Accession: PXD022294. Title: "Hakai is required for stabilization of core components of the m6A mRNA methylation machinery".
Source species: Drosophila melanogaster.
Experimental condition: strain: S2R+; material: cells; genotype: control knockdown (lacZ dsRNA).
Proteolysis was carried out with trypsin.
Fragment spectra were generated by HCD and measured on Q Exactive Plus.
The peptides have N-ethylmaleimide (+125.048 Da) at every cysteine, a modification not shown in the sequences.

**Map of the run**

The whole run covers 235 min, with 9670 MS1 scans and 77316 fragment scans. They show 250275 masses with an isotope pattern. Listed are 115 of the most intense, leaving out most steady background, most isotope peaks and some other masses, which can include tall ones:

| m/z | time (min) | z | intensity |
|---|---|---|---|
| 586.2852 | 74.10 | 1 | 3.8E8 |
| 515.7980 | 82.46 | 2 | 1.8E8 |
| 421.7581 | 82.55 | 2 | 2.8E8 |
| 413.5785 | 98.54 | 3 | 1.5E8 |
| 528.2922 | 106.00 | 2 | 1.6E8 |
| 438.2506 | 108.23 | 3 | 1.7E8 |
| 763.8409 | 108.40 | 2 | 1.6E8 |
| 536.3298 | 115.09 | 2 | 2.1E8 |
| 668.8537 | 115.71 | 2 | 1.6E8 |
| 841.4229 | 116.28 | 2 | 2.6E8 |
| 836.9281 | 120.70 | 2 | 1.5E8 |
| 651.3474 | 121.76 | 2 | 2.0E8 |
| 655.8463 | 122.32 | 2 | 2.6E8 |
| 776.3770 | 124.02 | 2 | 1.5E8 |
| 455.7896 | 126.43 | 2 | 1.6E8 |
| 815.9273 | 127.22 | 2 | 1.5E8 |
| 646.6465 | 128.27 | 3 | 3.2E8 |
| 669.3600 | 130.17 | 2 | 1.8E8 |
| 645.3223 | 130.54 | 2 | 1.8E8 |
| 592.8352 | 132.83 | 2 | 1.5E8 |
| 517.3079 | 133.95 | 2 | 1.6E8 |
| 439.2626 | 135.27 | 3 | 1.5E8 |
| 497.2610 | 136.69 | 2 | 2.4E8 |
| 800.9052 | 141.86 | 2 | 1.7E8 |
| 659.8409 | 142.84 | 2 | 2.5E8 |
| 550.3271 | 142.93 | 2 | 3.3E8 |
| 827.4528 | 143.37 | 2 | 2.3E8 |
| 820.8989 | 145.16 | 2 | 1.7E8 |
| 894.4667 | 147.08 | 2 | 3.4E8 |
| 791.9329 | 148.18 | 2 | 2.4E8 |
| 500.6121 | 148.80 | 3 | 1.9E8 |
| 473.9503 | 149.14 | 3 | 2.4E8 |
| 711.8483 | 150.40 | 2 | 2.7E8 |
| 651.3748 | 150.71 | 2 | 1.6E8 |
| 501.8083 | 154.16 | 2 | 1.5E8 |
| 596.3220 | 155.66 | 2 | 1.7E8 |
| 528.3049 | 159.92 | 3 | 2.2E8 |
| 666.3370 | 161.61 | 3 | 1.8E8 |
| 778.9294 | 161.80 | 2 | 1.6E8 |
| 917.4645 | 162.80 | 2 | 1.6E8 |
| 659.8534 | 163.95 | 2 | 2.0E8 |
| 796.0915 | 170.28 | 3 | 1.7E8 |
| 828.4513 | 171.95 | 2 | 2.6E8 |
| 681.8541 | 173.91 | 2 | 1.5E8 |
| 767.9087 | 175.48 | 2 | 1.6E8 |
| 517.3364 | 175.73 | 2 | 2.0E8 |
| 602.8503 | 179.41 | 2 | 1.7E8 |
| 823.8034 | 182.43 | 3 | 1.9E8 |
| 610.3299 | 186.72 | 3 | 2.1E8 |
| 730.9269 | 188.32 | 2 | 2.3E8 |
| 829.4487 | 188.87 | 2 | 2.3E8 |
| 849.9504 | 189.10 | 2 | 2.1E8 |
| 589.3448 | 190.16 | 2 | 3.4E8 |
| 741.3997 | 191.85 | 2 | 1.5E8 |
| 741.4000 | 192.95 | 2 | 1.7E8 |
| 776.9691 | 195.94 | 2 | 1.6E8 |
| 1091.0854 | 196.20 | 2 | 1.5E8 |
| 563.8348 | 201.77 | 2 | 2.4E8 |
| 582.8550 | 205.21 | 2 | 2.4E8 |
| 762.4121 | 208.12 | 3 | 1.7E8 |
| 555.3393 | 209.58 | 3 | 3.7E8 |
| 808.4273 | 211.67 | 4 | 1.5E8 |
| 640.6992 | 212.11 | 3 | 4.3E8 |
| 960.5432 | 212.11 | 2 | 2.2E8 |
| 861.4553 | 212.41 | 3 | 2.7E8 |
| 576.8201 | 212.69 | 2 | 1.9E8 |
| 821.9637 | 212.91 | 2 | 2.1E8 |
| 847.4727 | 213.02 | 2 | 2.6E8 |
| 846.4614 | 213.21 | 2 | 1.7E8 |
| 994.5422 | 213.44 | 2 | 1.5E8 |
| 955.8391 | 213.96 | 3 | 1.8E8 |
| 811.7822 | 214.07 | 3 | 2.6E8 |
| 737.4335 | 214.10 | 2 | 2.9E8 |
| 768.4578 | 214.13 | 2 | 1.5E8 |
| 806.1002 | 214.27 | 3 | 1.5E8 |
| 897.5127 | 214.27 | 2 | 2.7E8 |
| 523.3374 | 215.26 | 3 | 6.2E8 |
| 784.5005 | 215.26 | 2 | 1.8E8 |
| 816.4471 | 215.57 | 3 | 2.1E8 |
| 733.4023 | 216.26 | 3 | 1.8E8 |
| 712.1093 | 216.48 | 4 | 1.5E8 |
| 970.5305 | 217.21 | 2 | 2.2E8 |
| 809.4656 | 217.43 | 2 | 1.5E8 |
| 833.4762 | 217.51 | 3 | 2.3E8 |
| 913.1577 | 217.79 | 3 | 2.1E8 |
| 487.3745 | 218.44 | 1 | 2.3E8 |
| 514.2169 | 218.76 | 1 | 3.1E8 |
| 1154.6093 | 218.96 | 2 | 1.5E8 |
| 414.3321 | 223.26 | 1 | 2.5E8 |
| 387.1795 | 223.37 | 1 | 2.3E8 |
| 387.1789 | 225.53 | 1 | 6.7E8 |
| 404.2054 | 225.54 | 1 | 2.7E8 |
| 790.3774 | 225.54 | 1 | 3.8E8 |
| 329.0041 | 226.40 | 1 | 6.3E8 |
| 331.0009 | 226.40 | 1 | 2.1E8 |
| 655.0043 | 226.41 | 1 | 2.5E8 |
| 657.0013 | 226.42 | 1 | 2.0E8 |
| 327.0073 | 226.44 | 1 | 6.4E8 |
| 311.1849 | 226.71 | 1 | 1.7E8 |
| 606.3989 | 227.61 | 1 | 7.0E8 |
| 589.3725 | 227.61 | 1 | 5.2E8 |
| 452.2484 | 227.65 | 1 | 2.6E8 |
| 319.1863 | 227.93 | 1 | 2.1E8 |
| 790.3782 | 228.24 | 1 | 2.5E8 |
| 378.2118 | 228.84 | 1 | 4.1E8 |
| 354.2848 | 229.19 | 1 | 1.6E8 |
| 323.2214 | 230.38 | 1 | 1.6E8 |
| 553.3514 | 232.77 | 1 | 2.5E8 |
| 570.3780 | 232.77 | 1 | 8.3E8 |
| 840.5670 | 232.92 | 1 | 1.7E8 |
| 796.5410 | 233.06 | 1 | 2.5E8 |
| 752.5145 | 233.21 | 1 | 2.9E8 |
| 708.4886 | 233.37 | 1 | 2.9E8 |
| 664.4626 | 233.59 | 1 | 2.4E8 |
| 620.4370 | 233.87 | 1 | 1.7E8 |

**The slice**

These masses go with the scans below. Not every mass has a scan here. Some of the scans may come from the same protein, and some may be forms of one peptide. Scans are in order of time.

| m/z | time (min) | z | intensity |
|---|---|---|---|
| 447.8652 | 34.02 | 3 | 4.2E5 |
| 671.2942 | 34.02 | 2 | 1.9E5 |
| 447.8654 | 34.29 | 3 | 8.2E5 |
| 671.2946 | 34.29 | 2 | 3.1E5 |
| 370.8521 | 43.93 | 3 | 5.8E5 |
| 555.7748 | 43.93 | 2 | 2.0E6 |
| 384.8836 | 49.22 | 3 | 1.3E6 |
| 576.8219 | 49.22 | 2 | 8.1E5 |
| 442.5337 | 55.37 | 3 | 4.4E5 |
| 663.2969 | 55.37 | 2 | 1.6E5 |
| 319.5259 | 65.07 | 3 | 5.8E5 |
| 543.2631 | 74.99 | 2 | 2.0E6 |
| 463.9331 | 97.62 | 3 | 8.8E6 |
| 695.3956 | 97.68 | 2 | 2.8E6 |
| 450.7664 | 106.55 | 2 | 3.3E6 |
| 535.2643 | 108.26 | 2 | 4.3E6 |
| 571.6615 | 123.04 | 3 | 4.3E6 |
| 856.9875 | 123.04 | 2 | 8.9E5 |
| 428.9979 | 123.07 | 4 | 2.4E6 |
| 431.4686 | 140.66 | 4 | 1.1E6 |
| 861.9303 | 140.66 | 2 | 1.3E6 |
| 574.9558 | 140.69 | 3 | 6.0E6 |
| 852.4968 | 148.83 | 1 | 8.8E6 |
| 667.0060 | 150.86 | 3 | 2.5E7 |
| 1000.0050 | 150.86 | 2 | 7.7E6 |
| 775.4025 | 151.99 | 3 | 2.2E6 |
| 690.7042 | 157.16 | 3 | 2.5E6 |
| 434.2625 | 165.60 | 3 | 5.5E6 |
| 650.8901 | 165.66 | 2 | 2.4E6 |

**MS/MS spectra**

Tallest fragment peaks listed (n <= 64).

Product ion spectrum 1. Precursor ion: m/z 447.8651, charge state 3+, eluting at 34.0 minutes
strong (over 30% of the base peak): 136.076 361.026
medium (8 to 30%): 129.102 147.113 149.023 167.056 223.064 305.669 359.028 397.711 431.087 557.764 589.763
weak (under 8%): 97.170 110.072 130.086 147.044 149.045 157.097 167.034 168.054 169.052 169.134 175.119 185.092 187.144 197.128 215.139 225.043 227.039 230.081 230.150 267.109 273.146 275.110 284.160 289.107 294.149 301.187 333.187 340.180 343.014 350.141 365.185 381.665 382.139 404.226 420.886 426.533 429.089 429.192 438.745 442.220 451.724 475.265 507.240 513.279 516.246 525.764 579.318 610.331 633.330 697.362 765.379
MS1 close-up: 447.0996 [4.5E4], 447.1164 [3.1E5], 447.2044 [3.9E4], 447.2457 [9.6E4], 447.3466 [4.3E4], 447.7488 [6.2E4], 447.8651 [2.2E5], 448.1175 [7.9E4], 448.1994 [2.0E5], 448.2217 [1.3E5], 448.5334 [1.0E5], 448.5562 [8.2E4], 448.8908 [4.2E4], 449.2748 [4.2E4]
Peptide call: YM(ox)EHGETLAM(ox)K
How sure: confident
Fragment ions:
110.072: immonium H
129.102: y1-18
130.086: y1-17
136.076: immonium Y
147.113: y1
230.150: y2-64
289.107: b4^2+
294.149: y2
301.187: y3-64
365.185: y3
382.139: b6^2+
426.533: precursor-64^3+
451.724: y8^2+
507.240: y9-18^2+
516.246: y9^2+
557.764: y10-64^2+
579.318: y5
589.763: y10^2+
765.379: y7

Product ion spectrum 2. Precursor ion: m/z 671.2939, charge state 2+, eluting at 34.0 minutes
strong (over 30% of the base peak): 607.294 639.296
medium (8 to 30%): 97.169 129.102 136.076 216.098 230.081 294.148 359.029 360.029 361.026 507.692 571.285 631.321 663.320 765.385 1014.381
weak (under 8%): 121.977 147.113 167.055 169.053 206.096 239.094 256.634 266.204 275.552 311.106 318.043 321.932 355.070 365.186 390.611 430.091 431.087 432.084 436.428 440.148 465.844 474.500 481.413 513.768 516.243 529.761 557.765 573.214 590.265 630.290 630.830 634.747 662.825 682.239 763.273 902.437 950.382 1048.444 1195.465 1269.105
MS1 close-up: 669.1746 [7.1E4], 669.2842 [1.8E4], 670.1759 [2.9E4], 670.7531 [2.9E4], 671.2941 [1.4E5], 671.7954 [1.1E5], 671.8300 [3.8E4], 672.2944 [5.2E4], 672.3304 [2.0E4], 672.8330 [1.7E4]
The same neutral mass as scan 1, at another charge and at about the same time. The peaks in common include that scan's y1, y2, y3, y7 and y9^2+.
Peptide call: YM(ox)EHGETLAM(ox)K
How sure: confident
Fragment ions:
129.102: y1-18
136.076: immonium Y
147.113: y1
294.148: y2
311.106: b2
365.186: y3
440.148: b3
516.243: y9^2+
639.296: precursor-64^2+
763.273: b6
765.385: y7
902.437: y8
1048.444: b9
1195.465: b10

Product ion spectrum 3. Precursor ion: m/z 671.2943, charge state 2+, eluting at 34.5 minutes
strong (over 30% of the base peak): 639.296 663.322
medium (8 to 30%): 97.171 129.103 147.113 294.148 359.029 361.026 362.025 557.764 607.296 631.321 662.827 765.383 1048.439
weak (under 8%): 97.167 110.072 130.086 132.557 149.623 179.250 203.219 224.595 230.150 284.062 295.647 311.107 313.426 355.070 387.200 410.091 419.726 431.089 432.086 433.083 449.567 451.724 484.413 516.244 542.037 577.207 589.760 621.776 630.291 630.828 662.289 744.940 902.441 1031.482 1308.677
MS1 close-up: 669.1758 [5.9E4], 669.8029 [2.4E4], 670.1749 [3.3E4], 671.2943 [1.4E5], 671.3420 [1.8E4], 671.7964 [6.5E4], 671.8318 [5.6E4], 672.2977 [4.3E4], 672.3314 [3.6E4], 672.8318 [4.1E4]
Same neutral mass as scan 1, in a different charge state and at about the same time. Recurring here: that scan's y1, y2, y7, y8^2+, y9^2+ and y10^2+.
Peptide call: YM(ox)EHGETLAM(ox)K
How sure: confident
Fragment ions:
110.072: immonium H
129.103: y1-18
130.086: y1-17
147.113: y1
230.150: y2-64
294.148: y2
311.107: b2
419.726: y8-64^2+
451.724: y8^2+
516.244: y9^2+
557.764: y10-64^2+
577.207: b4
589.760: y10^2+
639.296: precursor-64^2+
662.289: precursor-18^2+
765.383: y7
902.441: y8
1031.482: y9
1048.439: b9

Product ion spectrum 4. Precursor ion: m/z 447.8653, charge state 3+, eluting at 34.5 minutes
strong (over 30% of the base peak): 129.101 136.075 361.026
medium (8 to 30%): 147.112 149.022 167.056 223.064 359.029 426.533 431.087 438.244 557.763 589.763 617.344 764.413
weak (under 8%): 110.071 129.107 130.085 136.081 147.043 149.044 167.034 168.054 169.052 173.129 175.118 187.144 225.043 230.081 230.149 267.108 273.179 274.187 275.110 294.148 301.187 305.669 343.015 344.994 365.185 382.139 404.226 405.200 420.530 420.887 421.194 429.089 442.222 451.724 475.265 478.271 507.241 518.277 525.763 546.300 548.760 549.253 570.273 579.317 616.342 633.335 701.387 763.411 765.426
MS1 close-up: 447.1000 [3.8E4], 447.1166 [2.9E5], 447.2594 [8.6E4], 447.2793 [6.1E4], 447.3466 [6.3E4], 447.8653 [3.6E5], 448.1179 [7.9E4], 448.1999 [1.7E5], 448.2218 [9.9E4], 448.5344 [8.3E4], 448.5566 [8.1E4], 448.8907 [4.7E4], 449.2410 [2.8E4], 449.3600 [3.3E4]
Same neutral mass as scan 3, at another charge and at about the same time. Shared peaks include that scan's y1, y2, y8^2+ and y10^2+.
Peptide call: YM(ox)EHGETLAM(ox)K
How sure: confident
Fragment ions:
110.071: immonium H
129.101: y1-18
130.085: y1-17
136.075: immonium Y
147.112: y1
230.149: y2-64
294.148: y2
301.187: y3-64
365.185: y3
382.139: b6^2+
426.533: precursor-64^3+
451.724: y8^2+
478.271: y4
507.241: y9-18^2+
557.763: y10-64^2+
579.317: y5
589.763: y10^2+
701.387: y7-64

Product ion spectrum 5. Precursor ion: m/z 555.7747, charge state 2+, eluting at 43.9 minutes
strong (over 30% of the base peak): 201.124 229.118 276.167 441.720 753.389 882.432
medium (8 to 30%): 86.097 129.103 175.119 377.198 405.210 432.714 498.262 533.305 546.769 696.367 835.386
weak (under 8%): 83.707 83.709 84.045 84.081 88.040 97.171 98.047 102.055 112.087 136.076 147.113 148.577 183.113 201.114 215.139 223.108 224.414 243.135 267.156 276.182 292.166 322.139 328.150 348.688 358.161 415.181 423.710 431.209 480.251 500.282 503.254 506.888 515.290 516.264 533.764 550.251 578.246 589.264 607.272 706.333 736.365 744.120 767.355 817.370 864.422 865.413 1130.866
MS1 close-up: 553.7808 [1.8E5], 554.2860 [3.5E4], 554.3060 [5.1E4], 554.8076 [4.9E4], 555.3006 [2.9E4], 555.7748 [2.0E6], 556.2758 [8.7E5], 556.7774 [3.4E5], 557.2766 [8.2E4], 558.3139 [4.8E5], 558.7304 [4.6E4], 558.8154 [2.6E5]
Peptide call: DLEGYKETR
How sure: confident
Fragment ions:
84.045: immonium E-18
84.081: immonium K-17
86.097: immonium L/I
88.040: a1
102.055: immonium E
112.087: immonium R-17
136.076: immonium Y
175.119: y1
201.124: a2
215.139: internal-LE-28
229.118: b2
243.135: internal-LE
267.156: y4^2+
276.167: y2
292.166: internal-YK
348.688: y5^2+
358.161: b3
377.198: y6^2+
405.210: y3
415.181: b4
432.714: y7-18^2+
441.720: y7^2+
498.262: y8^2+
515.290: y4-18
533.305: y4
546.769: precursor-18^2+
550.251: a5
578.246: b5
696.367: y5
736.365: y6-17
753.389: y6
817.370: b7-18
835.386: b7
864.422: y7-18
865.413: y7-17
882.432: y7

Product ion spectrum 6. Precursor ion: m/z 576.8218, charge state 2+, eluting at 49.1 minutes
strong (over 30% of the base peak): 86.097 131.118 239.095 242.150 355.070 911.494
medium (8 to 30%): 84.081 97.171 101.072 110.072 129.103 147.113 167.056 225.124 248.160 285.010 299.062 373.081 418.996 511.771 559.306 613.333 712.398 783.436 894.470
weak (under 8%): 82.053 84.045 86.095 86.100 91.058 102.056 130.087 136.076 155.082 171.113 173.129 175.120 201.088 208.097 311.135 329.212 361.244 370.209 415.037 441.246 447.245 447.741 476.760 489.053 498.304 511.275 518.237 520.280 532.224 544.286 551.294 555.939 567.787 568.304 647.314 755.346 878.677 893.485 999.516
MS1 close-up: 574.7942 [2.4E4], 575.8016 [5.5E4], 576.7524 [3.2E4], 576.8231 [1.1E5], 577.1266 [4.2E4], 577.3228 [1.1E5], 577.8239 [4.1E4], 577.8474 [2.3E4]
Peptide call: LQQAVDHLTK
How sure: confident
Fragment ions:
84.045: immonium Q-17
84.081: immonium K-17
86.097: immonium L/I
101.072: immonium Q
110.072: immonium H
129.103: y1-18
130.087: y1-17
147.113: y1
171.113: internal-AV
225.124: b2-17
242.150: b2
248.160: y2
361.244: y3
370.209: b3
441.246: b4
447.245: y8-18^2+
447.741: y8-17^2+
498.304: y4
511.275: y9-18^2+
511.771: y9-17^2+
520.280: y9^2+
568.304: precursor-17^2+
613.333: y5
712.398: y6
783.436: y7
893.485: y8-18
894.470: y8-17
911.494: y8

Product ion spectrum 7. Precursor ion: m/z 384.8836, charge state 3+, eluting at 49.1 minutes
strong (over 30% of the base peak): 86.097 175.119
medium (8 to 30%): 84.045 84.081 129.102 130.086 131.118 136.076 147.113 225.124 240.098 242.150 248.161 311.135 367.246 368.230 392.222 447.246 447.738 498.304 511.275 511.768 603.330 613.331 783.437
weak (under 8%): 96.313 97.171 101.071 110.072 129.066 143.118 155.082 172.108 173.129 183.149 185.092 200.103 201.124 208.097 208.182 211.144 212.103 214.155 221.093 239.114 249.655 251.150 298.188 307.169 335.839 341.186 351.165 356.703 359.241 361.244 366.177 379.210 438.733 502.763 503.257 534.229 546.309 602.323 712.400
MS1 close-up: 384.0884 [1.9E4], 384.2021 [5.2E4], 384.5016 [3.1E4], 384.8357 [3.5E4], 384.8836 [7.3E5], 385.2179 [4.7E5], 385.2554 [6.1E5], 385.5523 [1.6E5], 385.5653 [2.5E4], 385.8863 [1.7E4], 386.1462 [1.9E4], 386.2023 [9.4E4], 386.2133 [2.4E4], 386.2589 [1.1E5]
The same neutral mass as scan 6, at another charge and at about the same time. Shared peaks include that scan's b2, y1, y2, y3, y4, y5, y6 and y7.
Peptide call: LQQAVDHLTK
How sure: confident
Fragment ions:
84.045: immonium Q-17
84.081: immonium K-17
86.097: immonium L/I
101.071: immonium Q
110.072: immonium H
129.102: y1-18
130.086: y1-17
147.113: y1
172.108: internal-QA-28
200.103: internal-QA
214.155: a2
225.124: b2-17
242.150: b2
248.161: y2
249.655: y4^2+
251.150: internal-HL
307.169: y5^2+
356.703: y6^2+
361.244: y3
366.177: internal-DHL
379.210: precursor-17^3+
392.222: y7^2+
447.246: y8-18^2+
447.738: y8-17^2+
498.304: y4
511.275: y9-18^2+
511.768: y9-17^2+
613.331: y5
712.400: y6
783.437: y7

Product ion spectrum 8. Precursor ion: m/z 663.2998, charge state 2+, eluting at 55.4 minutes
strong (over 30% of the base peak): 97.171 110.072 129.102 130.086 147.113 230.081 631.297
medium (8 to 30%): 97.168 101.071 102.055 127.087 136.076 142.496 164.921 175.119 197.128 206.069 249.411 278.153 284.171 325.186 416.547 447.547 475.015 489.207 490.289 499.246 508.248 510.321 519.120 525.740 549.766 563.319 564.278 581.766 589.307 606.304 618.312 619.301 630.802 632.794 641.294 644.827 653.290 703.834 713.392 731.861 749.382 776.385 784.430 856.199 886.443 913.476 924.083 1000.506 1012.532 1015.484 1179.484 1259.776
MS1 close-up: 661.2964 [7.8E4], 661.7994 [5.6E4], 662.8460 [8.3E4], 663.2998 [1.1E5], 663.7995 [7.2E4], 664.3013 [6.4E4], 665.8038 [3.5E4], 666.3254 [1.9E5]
Relative to scan 2, this peptide measures about 15.99 Da lighter. Shared peaks include scan 2's y1. Shifted by that mass, divided by the ion's charge: scan 2's b10 to 1179.484, y2 to 278.153, y7 to 749.382, y8 to 886.443, y9^2+ to 508.248.
Peptide call: YM(ox)EHGETLAMK
How sure: confident
Fragment ions:
102.055: immonium E
110.072: immonium H
129.102: y1-18
130.086: y1-17
136.076: immonium Y
147.113: y1
278.153: y2
489.207: b8^2+
499.246: y9-18^2+
508.248: y9^2+
549.766: y10-64^2+
563.319: y5
581.766: y10^2+
631.297: precursor-64^2+
749.382: y7
886.443: y8
1015.484: y9
1179.484: b10

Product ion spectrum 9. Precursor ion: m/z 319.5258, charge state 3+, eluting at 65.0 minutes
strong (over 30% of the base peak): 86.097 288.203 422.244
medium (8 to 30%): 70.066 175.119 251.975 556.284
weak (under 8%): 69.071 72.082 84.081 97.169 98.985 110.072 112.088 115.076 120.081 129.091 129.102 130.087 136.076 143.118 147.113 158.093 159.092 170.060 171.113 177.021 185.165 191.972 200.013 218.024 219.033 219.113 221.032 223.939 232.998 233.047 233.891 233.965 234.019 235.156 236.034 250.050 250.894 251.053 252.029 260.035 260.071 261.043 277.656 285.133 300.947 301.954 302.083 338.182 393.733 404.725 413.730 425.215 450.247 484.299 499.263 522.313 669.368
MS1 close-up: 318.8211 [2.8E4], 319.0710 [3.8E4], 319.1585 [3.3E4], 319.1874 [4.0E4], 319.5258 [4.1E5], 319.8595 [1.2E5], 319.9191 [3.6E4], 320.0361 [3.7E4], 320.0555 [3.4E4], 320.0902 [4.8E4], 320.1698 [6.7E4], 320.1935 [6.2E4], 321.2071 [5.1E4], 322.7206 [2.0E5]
Peptide call: LGLRNDLR
How sure: possible
Fragment ions:
86.097: immonium L/I
112.088: immonium R-17
143.118: a2
158.093: y1-17
171.113: b2
175.119: y1
288.203: y2
393.733: y6^2+
413.730: y7-17^2+
422.244: y7^2+
499.263: y4-18
669.368: b6

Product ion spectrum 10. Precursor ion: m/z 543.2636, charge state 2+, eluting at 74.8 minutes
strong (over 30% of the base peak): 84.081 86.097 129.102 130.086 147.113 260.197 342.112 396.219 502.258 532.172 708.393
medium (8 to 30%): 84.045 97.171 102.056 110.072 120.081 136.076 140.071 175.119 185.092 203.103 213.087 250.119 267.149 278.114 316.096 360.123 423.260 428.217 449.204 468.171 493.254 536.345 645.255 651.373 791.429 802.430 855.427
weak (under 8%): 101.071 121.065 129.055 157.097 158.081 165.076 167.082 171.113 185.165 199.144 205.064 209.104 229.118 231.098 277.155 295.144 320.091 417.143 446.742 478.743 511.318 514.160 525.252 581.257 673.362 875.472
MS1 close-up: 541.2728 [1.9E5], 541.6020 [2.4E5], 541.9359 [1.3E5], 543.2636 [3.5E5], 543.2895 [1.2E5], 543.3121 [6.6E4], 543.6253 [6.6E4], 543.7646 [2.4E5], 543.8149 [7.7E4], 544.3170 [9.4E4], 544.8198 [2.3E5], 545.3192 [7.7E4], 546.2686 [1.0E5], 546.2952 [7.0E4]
Peptide call: ETM(ox)GDLYIK
How sure: confident
Fragment ions:
84.045: immonium E-18
84.081: immonium K-17
86.097: immonium L/I
102.056: a1
129.102: y1-18
130.086: y1-17
136.076: immonium Y
147.113: y1
203.103: a2
205.064: internal-M(ox)G
213.087: b2-18
229.118: internal-DL
231.098: b2
260.197: y2
277.155: internal-LY
320.091: internal-M(ox)GD
360.123: b3-18
396.219: y7-64^2+
417.143: b4-18
423.260: y3
428.217: y7^2+
446.742: y8-64^2+
449.204: internal-GDLY
478.743: y8^2+
532.172: b5-18
536.345: y4
645.255: b6-18
651.373: y5
708.393: y6
791.429: y7-64
855.427: y7

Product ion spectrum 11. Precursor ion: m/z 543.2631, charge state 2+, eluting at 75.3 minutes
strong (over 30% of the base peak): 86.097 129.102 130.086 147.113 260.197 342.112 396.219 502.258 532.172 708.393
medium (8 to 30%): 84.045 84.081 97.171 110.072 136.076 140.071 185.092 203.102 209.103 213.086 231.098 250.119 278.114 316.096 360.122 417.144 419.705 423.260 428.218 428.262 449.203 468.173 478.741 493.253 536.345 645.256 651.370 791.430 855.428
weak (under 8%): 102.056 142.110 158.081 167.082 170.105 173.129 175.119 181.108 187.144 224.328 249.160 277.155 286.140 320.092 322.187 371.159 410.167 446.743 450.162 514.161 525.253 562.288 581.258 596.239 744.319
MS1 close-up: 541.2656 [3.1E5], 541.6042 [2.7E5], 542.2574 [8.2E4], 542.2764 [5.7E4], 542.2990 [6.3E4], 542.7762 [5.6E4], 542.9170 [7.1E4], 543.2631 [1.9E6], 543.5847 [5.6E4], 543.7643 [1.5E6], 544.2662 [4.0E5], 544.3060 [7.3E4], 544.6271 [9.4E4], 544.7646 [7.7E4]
Same precursor as scan 10 and at about the same time. Recurring here: scan 10's y2, y3, y4, y5, y6, y7, y7^2+ and y8^2+.
Peptide call: ETM(ox)GDLYIK
How sure: confident
Fragment ions:
84.045: immonium E-18
84.081: immonium K-17
86.097: immonium L/I
102.056: a1
129.102: y1-18
130.086: y1-17
136.076: immonium Y
147.113: y1
203.102: a2
213.086: b2-18
231.098: b2
249.160: internal-LY-28
260.197: y2
277.155: internal-LY
286.140: internal-GDL
320.092: internal-M(ox)GD
360.122: b3-18
371.159: b4-64
396.219: y7-64^2+
417.144: b4-18
419.705: y7-17^2+
423.260: y3
428.218: y7^2+
446.743: y8-64^2+
449.203: internal-GDLY
478.741: y8^2+
532.172: b5-18
536.345: y4
645.256: b6-18
651.370: y5
708.393: y6
791.430: y7-64
855.428: y7

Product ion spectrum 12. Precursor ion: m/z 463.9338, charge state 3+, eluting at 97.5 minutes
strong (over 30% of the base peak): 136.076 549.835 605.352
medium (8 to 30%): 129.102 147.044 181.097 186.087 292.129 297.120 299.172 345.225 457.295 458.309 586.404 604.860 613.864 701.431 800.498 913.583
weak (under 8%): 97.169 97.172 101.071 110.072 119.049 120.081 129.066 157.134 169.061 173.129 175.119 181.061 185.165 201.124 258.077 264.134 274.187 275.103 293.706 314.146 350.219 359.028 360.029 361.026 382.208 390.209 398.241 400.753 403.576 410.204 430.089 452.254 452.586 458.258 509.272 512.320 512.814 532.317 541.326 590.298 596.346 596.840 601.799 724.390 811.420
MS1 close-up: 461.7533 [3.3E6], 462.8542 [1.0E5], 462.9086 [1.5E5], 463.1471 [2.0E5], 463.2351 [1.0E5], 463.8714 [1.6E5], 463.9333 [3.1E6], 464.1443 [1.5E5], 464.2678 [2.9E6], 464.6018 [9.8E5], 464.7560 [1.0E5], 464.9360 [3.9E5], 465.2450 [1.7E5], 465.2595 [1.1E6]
Peptide call: YQGQIVDKLAVR
How sure: confident
Fragment ions:
101.071: immonium Q
136.076: immonium Y
175.119: y1
186.087: internal-QG
264.134: a2
274.187: y2
275.103: b2-17
292.129: b2
293.706: y5^2+
299.172: internal-GQI
314.146: internal-QGQ
345.225: y3
398.241: internal-GQIV
400.753: y7^2+
457.295: y8^2+
458.258: precursor-17^3+
458.309: y4
512.320: y9-18^2+
512.814: y9-17^2+
541.326: y10-17^2+
549.835: y10^2+
586.404: y5
590.298: b5
604.860: y11-18^2+
605.352: y11-17^2+
613.864: y11^2+
701.431: y6
800.498: y7
913.583: y8

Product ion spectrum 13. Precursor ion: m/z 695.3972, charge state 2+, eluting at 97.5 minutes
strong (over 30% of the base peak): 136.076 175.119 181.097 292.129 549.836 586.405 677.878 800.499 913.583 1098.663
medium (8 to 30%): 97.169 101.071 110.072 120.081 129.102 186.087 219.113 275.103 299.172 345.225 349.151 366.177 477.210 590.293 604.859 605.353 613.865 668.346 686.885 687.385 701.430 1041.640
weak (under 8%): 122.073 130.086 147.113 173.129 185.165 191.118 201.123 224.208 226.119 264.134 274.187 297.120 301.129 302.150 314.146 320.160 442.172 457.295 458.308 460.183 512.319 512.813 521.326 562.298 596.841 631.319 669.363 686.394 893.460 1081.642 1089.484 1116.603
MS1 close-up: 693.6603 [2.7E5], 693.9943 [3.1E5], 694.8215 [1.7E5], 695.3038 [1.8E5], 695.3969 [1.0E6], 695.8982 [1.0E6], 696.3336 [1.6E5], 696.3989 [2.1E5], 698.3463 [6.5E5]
The same neutral mass as scan 12, at another charge and at about the same time. The peaks in common include scan 12's y4, y5, y6, y7, y8, y8^2+, y10^2+ and y11^2+.
Peptide call: YQGQIVDKLAVR
How sure: confident
Fragment ions:
101.071: immonium Q
136.076: immonium Y
175.119: y1
186.087: internal-QG
264.134: a2
274.187: y2
275.103: b2-17
292.129: b2
299.172: internal-GQI
314.146: internal-QGQ
345.225: y3
349.151: b3
457.295: y8^2+
458.308: y4
460.183: b4-17
477.210: b4
512.319: y9-18^2+
512.813: y9-17^2+
521.326: y9^2+
549.836: y10^2+
562.298: a5
586.405: y5
590.293: b5
604.859: y11-18^2+
605.353: y11-17^2+
613.865: y11^2+
686.394: precursor-18^2+
686.885: precursor-17^2+
687.385: precursor-17^2+ M+1
701.430: y6
800.499: y7
913.583: y8
1041.640: y9
1081.642: y10-17
1098.663: y10
1116.603: b10

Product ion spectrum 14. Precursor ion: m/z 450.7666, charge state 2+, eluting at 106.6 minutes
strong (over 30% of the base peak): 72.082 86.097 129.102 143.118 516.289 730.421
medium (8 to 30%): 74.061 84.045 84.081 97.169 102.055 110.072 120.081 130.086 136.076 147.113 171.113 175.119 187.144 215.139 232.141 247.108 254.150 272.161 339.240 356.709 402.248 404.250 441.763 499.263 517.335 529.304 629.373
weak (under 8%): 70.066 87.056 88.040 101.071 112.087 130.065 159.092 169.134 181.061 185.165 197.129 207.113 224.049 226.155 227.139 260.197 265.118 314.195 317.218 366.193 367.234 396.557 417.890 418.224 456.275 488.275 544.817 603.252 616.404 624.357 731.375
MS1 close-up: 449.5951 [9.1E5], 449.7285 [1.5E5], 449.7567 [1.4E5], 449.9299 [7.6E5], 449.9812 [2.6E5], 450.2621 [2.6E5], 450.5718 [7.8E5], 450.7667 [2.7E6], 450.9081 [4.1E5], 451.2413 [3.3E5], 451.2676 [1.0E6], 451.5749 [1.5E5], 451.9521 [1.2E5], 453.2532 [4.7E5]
Peptide call: GLTLNGLGR
How sure: confident
Fragment ions:
74.061: immonium T
86.097: immonium L/I
87.056: immonium N
112.087: immonium R-17
143.118: a2
171.113: b2
175.119: y1
187.144: internal-LT-28
197.129: internal-LT-18
215.139: internal-LT
232.141: y2
254.150: b3-18
272.161: b3
356.709: y7-18^2+
367.234: b4-18
402.248: y4
441.763: precursor-18^2+
499.263: y5-17
516.289: y5
629.373: y6
730.421: y7

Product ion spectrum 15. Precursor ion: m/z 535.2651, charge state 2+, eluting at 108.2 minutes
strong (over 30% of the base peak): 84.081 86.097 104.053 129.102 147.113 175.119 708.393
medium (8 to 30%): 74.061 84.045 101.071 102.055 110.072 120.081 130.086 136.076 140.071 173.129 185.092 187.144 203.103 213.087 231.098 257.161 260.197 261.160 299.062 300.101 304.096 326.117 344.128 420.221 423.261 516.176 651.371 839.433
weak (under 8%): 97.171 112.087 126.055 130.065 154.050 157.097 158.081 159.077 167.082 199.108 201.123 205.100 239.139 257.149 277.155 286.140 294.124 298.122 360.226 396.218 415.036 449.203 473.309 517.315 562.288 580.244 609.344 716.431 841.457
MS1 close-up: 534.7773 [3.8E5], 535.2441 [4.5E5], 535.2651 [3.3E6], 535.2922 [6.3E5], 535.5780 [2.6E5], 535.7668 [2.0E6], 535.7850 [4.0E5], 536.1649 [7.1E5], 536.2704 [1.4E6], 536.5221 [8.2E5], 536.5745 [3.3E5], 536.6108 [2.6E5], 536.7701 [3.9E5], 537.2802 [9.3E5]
Relative to scan 11, this peptide measures about 16.00 Da lighter. The peaks in common include scan 11's b2, y1, y2, y3, y5 and y6. Moved by the same mass, divided by the ion's charge: scan 11's y7 to 839.433, y7^2+ to 420.221.
Peptide call: ETMGDLYIK
How sure: confident
Fragment ions:
74.061: immonium T
84.045: immonium E-18
84.081: immonium K-17
86.097: immonium L/I
102.055: a1
104.053: immonium M
129.102: y1-18
130.086: y1-17
136.076: immonium Y
147.113: y1
203.103: a2
213.087: b2-18
231.098: b2
260.197: y2
277.155: internal-LY
286.140: internal-GDL
304.096: internal-MGD
344.128: b3-18
420.221: y7^2+
423.261: y3
449.203: internal-GDLY
516.176: b5-18
651.371: y5
708.393: y6
839.433: y7

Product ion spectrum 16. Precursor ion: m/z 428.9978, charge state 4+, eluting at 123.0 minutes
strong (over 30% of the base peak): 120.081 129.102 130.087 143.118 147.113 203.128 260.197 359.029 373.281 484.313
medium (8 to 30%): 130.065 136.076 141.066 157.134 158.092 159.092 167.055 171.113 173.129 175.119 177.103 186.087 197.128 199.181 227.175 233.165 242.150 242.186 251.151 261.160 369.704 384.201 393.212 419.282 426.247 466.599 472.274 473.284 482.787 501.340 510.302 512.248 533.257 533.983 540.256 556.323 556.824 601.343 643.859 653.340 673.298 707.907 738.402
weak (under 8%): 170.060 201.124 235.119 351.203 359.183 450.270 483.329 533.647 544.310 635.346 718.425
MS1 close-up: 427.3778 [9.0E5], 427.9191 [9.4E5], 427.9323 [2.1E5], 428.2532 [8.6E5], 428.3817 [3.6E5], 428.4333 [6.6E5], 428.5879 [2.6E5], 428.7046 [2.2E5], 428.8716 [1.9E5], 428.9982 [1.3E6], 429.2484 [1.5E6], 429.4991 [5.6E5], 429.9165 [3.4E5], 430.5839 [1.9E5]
Peptide call: NALKWEKDNLQILK
How sure: confident
Fragment ions:
129.102: y1-18
130.087: y1-17
147.113: y1
158.092: a2
159.092: immonium W
186.087: b2
242.186: y2-18
260.197: y2
373.281: y3
472.274: y11^3+
483.329: y4-18
484.313: y4-17
501.340: y4
533.647: y13^3+
533.983: y13^3+ M+1
635.346: y10-17^2+
643.859: y10^2+
707.907: y11^2+

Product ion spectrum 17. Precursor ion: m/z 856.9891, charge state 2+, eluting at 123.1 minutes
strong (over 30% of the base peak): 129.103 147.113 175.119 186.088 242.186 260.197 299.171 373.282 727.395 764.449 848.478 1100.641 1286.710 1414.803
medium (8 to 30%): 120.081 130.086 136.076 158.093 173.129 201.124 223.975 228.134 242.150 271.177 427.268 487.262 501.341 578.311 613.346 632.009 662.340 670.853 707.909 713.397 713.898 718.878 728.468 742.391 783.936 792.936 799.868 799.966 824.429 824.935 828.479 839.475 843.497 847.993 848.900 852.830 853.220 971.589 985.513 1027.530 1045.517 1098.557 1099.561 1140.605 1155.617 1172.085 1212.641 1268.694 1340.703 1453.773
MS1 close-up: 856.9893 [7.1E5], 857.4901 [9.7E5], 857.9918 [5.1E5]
Same neutral mass as scan 16, at another charge and at about the same time. Recurring here: scan 16's b2, y1, y2, y3, y4 and y11^2+.
Peptide call: NALKWEKDNLQILK
How sure: confident
Fragment ions:
129.103: y1-18
130.086: y1-17
147.113: y1
158.093: a2
186.088: b2
228.134: internal-NL
242.150: internal-LQ
242.186: y2-18
260.197: y2
271.177: a3
299.171: b3
373.282: y3
427.268: b4
501.341: y4
613.346: b5
662.340: b11-17^2+
670.853: b11^2+
707.909: y11^2+
718.878: b12-17^2+
727.395: b12^2+
728.468: y6
742.391: b6
764.449: y12^2+
783.936: b13^2+
799.966: y13^2+
843.497: y7
847.993: precursor-18^2+
848.478: precursor-17^2+
971.589: y8
985.513: b8
1099.561: b9
1100.641: y9
1212.641: b10
1268.694: y10-18
1286.710: y10
1340.703: b11
1414.803: y11
1453.773: b12

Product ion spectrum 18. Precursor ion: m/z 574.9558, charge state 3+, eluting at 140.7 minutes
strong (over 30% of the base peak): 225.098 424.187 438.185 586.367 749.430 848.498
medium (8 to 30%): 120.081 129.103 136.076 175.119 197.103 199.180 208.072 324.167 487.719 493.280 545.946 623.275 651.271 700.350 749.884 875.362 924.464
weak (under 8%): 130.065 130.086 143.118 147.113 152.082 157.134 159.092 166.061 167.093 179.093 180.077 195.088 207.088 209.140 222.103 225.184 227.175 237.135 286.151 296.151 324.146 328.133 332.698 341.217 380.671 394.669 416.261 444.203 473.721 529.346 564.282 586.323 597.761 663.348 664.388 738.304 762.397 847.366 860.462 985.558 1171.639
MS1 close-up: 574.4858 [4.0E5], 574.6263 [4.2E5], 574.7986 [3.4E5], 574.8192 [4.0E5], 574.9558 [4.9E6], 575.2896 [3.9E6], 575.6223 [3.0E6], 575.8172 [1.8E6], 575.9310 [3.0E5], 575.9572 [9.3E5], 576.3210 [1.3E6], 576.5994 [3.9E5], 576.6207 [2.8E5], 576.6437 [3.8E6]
Peptide call: SHVCWHVYGLLQR
How sure: confident
Fragment ions:
136.076: immonium Y
159.092: immonium W
175.119: y1
197.103: a2
199.180: internal-LL-28
207.088: b2-18
209.140: internal-HV-28
225.098: b2
227.175: internal-LL
237.135: internal-HV
286.151: y2-17
296.151: internal-WH-28
324.146: internal-WH
324.167: b3
328.133: internal-VC
416.261: y3
438.185: b6^2+
487.719: b7^2+
493.280: y8^2+
529.346: y4
545.946: y12^3+
586.323: y9^2+
586.367: y5
597.761: b9^2+
651.271: internal-HVCW
700.350: y10^2+
738.304: b5
749.430: y6
749.884: y11^2+
847.366: a6
848.498: y7
875.362: b6
985.558: y8
1171.639: y9

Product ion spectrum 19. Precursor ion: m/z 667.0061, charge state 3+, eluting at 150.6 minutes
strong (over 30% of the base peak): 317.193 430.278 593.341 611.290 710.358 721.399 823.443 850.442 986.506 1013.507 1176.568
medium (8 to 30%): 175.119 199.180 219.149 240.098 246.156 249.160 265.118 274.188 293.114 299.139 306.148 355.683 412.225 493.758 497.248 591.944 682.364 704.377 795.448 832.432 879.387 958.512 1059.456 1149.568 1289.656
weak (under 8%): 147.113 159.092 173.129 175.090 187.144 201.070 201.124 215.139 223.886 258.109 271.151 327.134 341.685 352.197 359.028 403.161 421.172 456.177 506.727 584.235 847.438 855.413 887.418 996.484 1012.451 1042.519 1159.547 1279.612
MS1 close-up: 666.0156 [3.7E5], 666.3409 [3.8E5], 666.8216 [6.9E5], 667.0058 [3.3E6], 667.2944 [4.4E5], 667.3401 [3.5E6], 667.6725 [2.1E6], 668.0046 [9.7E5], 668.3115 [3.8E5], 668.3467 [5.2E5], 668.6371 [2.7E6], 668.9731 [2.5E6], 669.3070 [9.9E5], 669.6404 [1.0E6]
Peptide call: RNPENVLYYEQYIAAR
How sure: confident
Fragment ions:
175.119: y1
240.098: internal-EQ-18
246.156: y2
258.109: internal-EQ
265.118: internal-YE-28
271.151: b2
293.114: internal-YE
299.139: internal-YY-28
306.148: b5^2+
317.193: y3
327.134: internal-YY
355.683: b6^2+
403.161: internal-YEQ-18
412.225: b7^2+
421.172: internal-YEQ
430.278: y4
456.177: internal-YYE
493.758: b8^2+
497.248: b4
584.235: internal-YYEQ
593.341: y5
611.290: b5
682.364: a6
704.377: y6-17
710.358: b6
721.399: y6
795.448: a7
823.443: b7
832.432: y7-18
850.442: y7
958.512: a8
986.506: b8
996.484: y8-17
1013.507: y8
1149.568: b9
1159.547: y9-17
1176.568: y9
1289.656: y10

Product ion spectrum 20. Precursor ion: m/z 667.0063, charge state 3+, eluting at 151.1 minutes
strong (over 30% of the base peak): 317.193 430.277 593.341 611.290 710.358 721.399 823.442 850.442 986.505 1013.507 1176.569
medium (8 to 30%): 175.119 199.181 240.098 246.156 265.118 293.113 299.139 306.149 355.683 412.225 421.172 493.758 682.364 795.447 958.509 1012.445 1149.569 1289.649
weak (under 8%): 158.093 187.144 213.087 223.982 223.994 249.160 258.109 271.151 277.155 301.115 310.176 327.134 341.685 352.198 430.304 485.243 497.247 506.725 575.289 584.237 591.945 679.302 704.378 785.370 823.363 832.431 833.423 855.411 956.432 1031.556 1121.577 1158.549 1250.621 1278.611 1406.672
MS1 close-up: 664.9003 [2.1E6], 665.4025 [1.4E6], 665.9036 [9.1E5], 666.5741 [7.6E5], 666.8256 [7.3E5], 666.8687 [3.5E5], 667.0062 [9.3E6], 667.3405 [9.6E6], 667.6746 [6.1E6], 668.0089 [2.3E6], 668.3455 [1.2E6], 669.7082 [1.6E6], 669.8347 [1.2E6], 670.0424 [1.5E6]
Same precursor as scan 19 and at about the same time. The peaks in common include that scan's y3, y4, y5, y6, y7, y8, y9 and y10.
Peptide call: RNPENVLYYEQYIAAR
How sure: confident
Fragment ions:
158.093: y1-17
175.119: y1
240.098: internal-EQ-18
246.156: y2
249.160: internal-LY-28
258.109: internal-EQ
265.118: internal-YE-28
271.151: b2
277.155: internal-LY
293.113: internal-YE
299.139: internal-YY-28
306.149: b5^2+
317.193: y3
327.134: internal-YY
355.683: b6^2+
412.225: b7^2+
421.172: internal-YEQ
430.277: y4
485.243: b8-17^2+
493.758: b8^2+
497.247: b4
575.289: b9^2+
584.237: internal-YYEQ
593.341: y5
611.290: b5
682.364: a6
704.378: y6-17
710.358: b6
721.399: y6
785.370: b12^2+
795.447: a7
823.442: b7
832.431: y7-18
833.423: y7-17
850.442: y7
958.509: a8
986.505: b8
1013.507: y8
1121.577: a9
1149.569: b9
1158.549: y9-18
1176.569: y9
1250.621: a10
1278.611: b10
1289.649: y10
1406.672: b11

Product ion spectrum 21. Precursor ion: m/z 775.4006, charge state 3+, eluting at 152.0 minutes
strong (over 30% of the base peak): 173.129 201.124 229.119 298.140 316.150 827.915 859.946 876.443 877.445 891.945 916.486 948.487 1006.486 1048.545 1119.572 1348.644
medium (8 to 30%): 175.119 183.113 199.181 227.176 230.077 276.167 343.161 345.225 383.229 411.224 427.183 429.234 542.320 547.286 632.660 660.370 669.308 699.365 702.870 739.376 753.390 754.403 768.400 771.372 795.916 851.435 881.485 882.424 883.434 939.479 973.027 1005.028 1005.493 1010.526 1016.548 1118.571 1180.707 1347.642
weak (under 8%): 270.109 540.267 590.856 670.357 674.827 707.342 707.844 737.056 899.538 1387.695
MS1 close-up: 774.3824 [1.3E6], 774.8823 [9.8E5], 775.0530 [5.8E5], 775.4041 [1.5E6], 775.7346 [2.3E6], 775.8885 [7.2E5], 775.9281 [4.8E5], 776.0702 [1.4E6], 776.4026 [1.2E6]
Relative to scan 5, this peptide measures about 1213.65 Da heavier. The peaks in common include that scan's b2, y1, y2, y6 and y7. Moved by the same mass, divided by the ion's charge: scan 5's y7^2+ to 1048.545 (y17^2+ here).
Peptide call: DLSLLQIQM(ox)RDLEGYKETR
How sure: confident
Fragment ions:
175.119: y1
199.181: internal-LL-28
201.124: a2
227.176: internal-LL
229.119: b2
276.167: y2
298.140: b3-18
316.150: b3
411.224: b4-18
429.234: b4
542.320: b5
670.357: y16^3+
699.365: y17^3+
707.342: y11^2+
707.844: y11^2+ M+1
737.056: y18^3+
739.376: y12-64^2+
753.390: y6
771.372: y12^2+
795.916: y13-64^2+
827.915: y13^2+
859.946: y14-64^2+
882.424: y7
883.434: y14-17^2+
891.945: y14^2+
916.486: y15-64^2+
939.479: y15-18^2+
948.487: y15^2+
973.027: y16-64^2+
1005.028: y16^2+
1016.548: y17-64^2+
1048.545: y17^2+

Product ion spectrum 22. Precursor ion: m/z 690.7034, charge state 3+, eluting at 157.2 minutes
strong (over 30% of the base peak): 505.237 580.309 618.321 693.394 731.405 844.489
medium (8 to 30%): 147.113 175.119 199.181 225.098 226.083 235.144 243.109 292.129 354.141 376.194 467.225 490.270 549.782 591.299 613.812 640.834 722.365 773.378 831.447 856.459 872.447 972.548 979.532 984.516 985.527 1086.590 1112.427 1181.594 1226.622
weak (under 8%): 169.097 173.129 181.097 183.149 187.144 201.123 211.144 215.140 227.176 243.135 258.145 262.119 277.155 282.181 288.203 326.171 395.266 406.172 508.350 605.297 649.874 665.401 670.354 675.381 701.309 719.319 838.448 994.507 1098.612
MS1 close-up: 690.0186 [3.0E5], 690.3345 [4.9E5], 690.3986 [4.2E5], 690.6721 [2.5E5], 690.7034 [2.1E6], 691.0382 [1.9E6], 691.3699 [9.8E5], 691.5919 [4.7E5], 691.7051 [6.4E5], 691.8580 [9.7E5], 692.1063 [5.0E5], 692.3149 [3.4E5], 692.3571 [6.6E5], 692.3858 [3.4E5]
Peptide call: HSELLLYQNQILIESNR
How sure: confident
Fragment ions:
175.119: y1
199.181: internal-LL-28
215.140: internal-EL-28
225.098: b2
227.176: internal-LL
243.109: internal-QN
243.135: internal-EL
277.155: internal-LY
292.129: internal-YQ
354.141: b3
376.194: y3
406.172: internal-YQN
467.225: b4
505.237: y4
549.782: b9^2+
580.309: b5
605.297: b10-17^2+
613.812: b10^2+
618.321: y5
665.401: a6
670.354: b11^2+
675.381: b6-18
693.394: b6
731.405: y6
838.448: b7-18
844.489: y7
856.459: b7
972.548: y8
984.516: b8
1086.590: y9
1226.622: b10

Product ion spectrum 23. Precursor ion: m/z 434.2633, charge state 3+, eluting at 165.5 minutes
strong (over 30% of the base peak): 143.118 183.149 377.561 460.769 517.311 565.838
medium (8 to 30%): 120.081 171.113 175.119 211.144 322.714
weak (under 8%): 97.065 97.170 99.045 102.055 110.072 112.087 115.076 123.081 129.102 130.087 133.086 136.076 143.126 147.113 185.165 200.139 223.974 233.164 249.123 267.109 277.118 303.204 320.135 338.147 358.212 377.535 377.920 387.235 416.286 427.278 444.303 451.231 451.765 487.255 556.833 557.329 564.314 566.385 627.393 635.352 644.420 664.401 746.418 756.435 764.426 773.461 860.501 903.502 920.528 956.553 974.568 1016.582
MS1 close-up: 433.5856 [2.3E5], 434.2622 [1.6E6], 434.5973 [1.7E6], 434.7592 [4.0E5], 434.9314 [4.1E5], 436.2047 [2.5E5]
Peptide call: AVPIFESLIRR
How sure: confident
Fragment ions:
102.055: immonium E
112.087: immonium R-17
120.081: immonium F
143.118: a2
171.113: b2
175.119: y1
183.149: internal-PI-28
211.144: internal-PI
249.123: internal-FE-28
277.118: internal-FE
322.714: y5^2+
358.212: internal-PIF
377.561: y9^3+
387.235: y6^2+
427.278: y3-17
444.303: y3
451.765: y7-18^2+
460.769: y7^2+
487.255: internal-PIFE
517.311: y8^2+
556.833: y9-18^2+
557.329: y9-17^2+
565.838: y9^2+
627.393: y5-17
644.420: y5
756.435: y6-17
773.461: y6
903.502: y7-17
920.528: y7
1016.582: y8-17

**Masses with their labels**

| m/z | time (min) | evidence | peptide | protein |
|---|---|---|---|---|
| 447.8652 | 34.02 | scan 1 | YM(ox)EHGETLAM(ox)K | Naa15-16 |
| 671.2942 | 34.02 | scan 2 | YM(ox)EHGETLAM(ox)K | Naa15-16 |
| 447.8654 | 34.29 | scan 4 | YM(ox)EHGETLAM(ox)K | Naa15-16 |
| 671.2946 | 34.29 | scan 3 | YM(ox)EHGETLAM(ox)K | Naa15-16 |
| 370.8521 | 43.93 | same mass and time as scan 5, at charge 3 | DLEGYKETR | Naa15-16 |
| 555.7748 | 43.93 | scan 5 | DLEGYKETR | Naa15-16 |
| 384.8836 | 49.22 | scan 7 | LQQAVDHLTK | Naa15-16 |
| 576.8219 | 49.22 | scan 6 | LQQAVDHLTK | Naa15-16 |
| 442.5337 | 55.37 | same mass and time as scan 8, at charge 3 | YM(ox)EHGETLAMK | Naa15-16 |
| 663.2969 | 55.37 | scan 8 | YM(ox)EHGETLAMK | Naa15-16 |
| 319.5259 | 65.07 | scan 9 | LGLRNDLR (uncertain) | Naa15-16, if the peptide is right |
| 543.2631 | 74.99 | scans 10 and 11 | ETM(ox)GDLYIK | Naa15-16 |
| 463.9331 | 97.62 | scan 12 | YQGQIVDKLAVR | Naa15-16 |
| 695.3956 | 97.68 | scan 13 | YQGQIVDKLAVR | Naa15-16 |
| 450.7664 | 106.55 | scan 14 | GLTLNGLGR | Naa15-16 |
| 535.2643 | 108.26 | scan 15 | ETMGDLYIK | Naa15-16 |
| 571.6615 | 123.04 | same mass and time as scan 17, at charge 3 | NALKWEKDNLQILK | Naa15-16 |
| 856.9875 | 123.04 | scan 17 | NALKWEKDNLQILK | Naa15-16 |
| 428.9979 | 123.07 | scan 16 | NALKWEKDNLQILK | Naa15-16 |
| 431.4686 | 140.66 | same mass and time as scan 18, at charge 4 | SHVCWHVYGLLQR | Naa15-16 |
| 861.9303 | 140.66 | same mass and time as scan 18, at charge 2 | SHVCWHVYGLLQR | Naa15-16 |
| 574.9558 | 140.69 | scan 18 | SHVCWHVYGLLQR | Naa15-16 |
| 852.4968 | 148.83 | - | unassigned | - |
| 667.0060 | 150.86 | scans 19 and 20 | RNPENVLYYEQYIAAR | Naa15-16 |
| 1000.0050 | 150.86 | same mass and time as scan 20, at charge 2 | RNPENVLYYEQYIAAR | Naa15-16 |
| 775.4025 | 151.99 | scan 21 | DLSLLQIQM(ox)RDLEGYKETR | Naa15-16 |
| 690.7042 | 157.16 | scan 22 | HSELLLYQNQILIESNR | Naa15-16 |
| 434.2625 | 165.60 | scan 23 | AVPIFESLIRR | Naa15-16 |
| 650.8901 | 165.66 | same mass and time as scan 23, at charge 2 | AVPIFESLIRR | Naa15-16 |

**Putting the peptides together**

- Scans 1, 2, 3, 4, 5, 6, 7, 8, 10, 11, 12, 13, 14, 15, 16, 17, 18, 19, 20, 21, 22 and 23: 12 peptides of N(Alpha)-acetyltransferase 15/16, isoform A (Naa15-16, Q9VWI2). These scans cover residues 43-62, 80-92, 106-138, 189-236 and 243-268 of its 890 residues. Scan 9 may belong here too.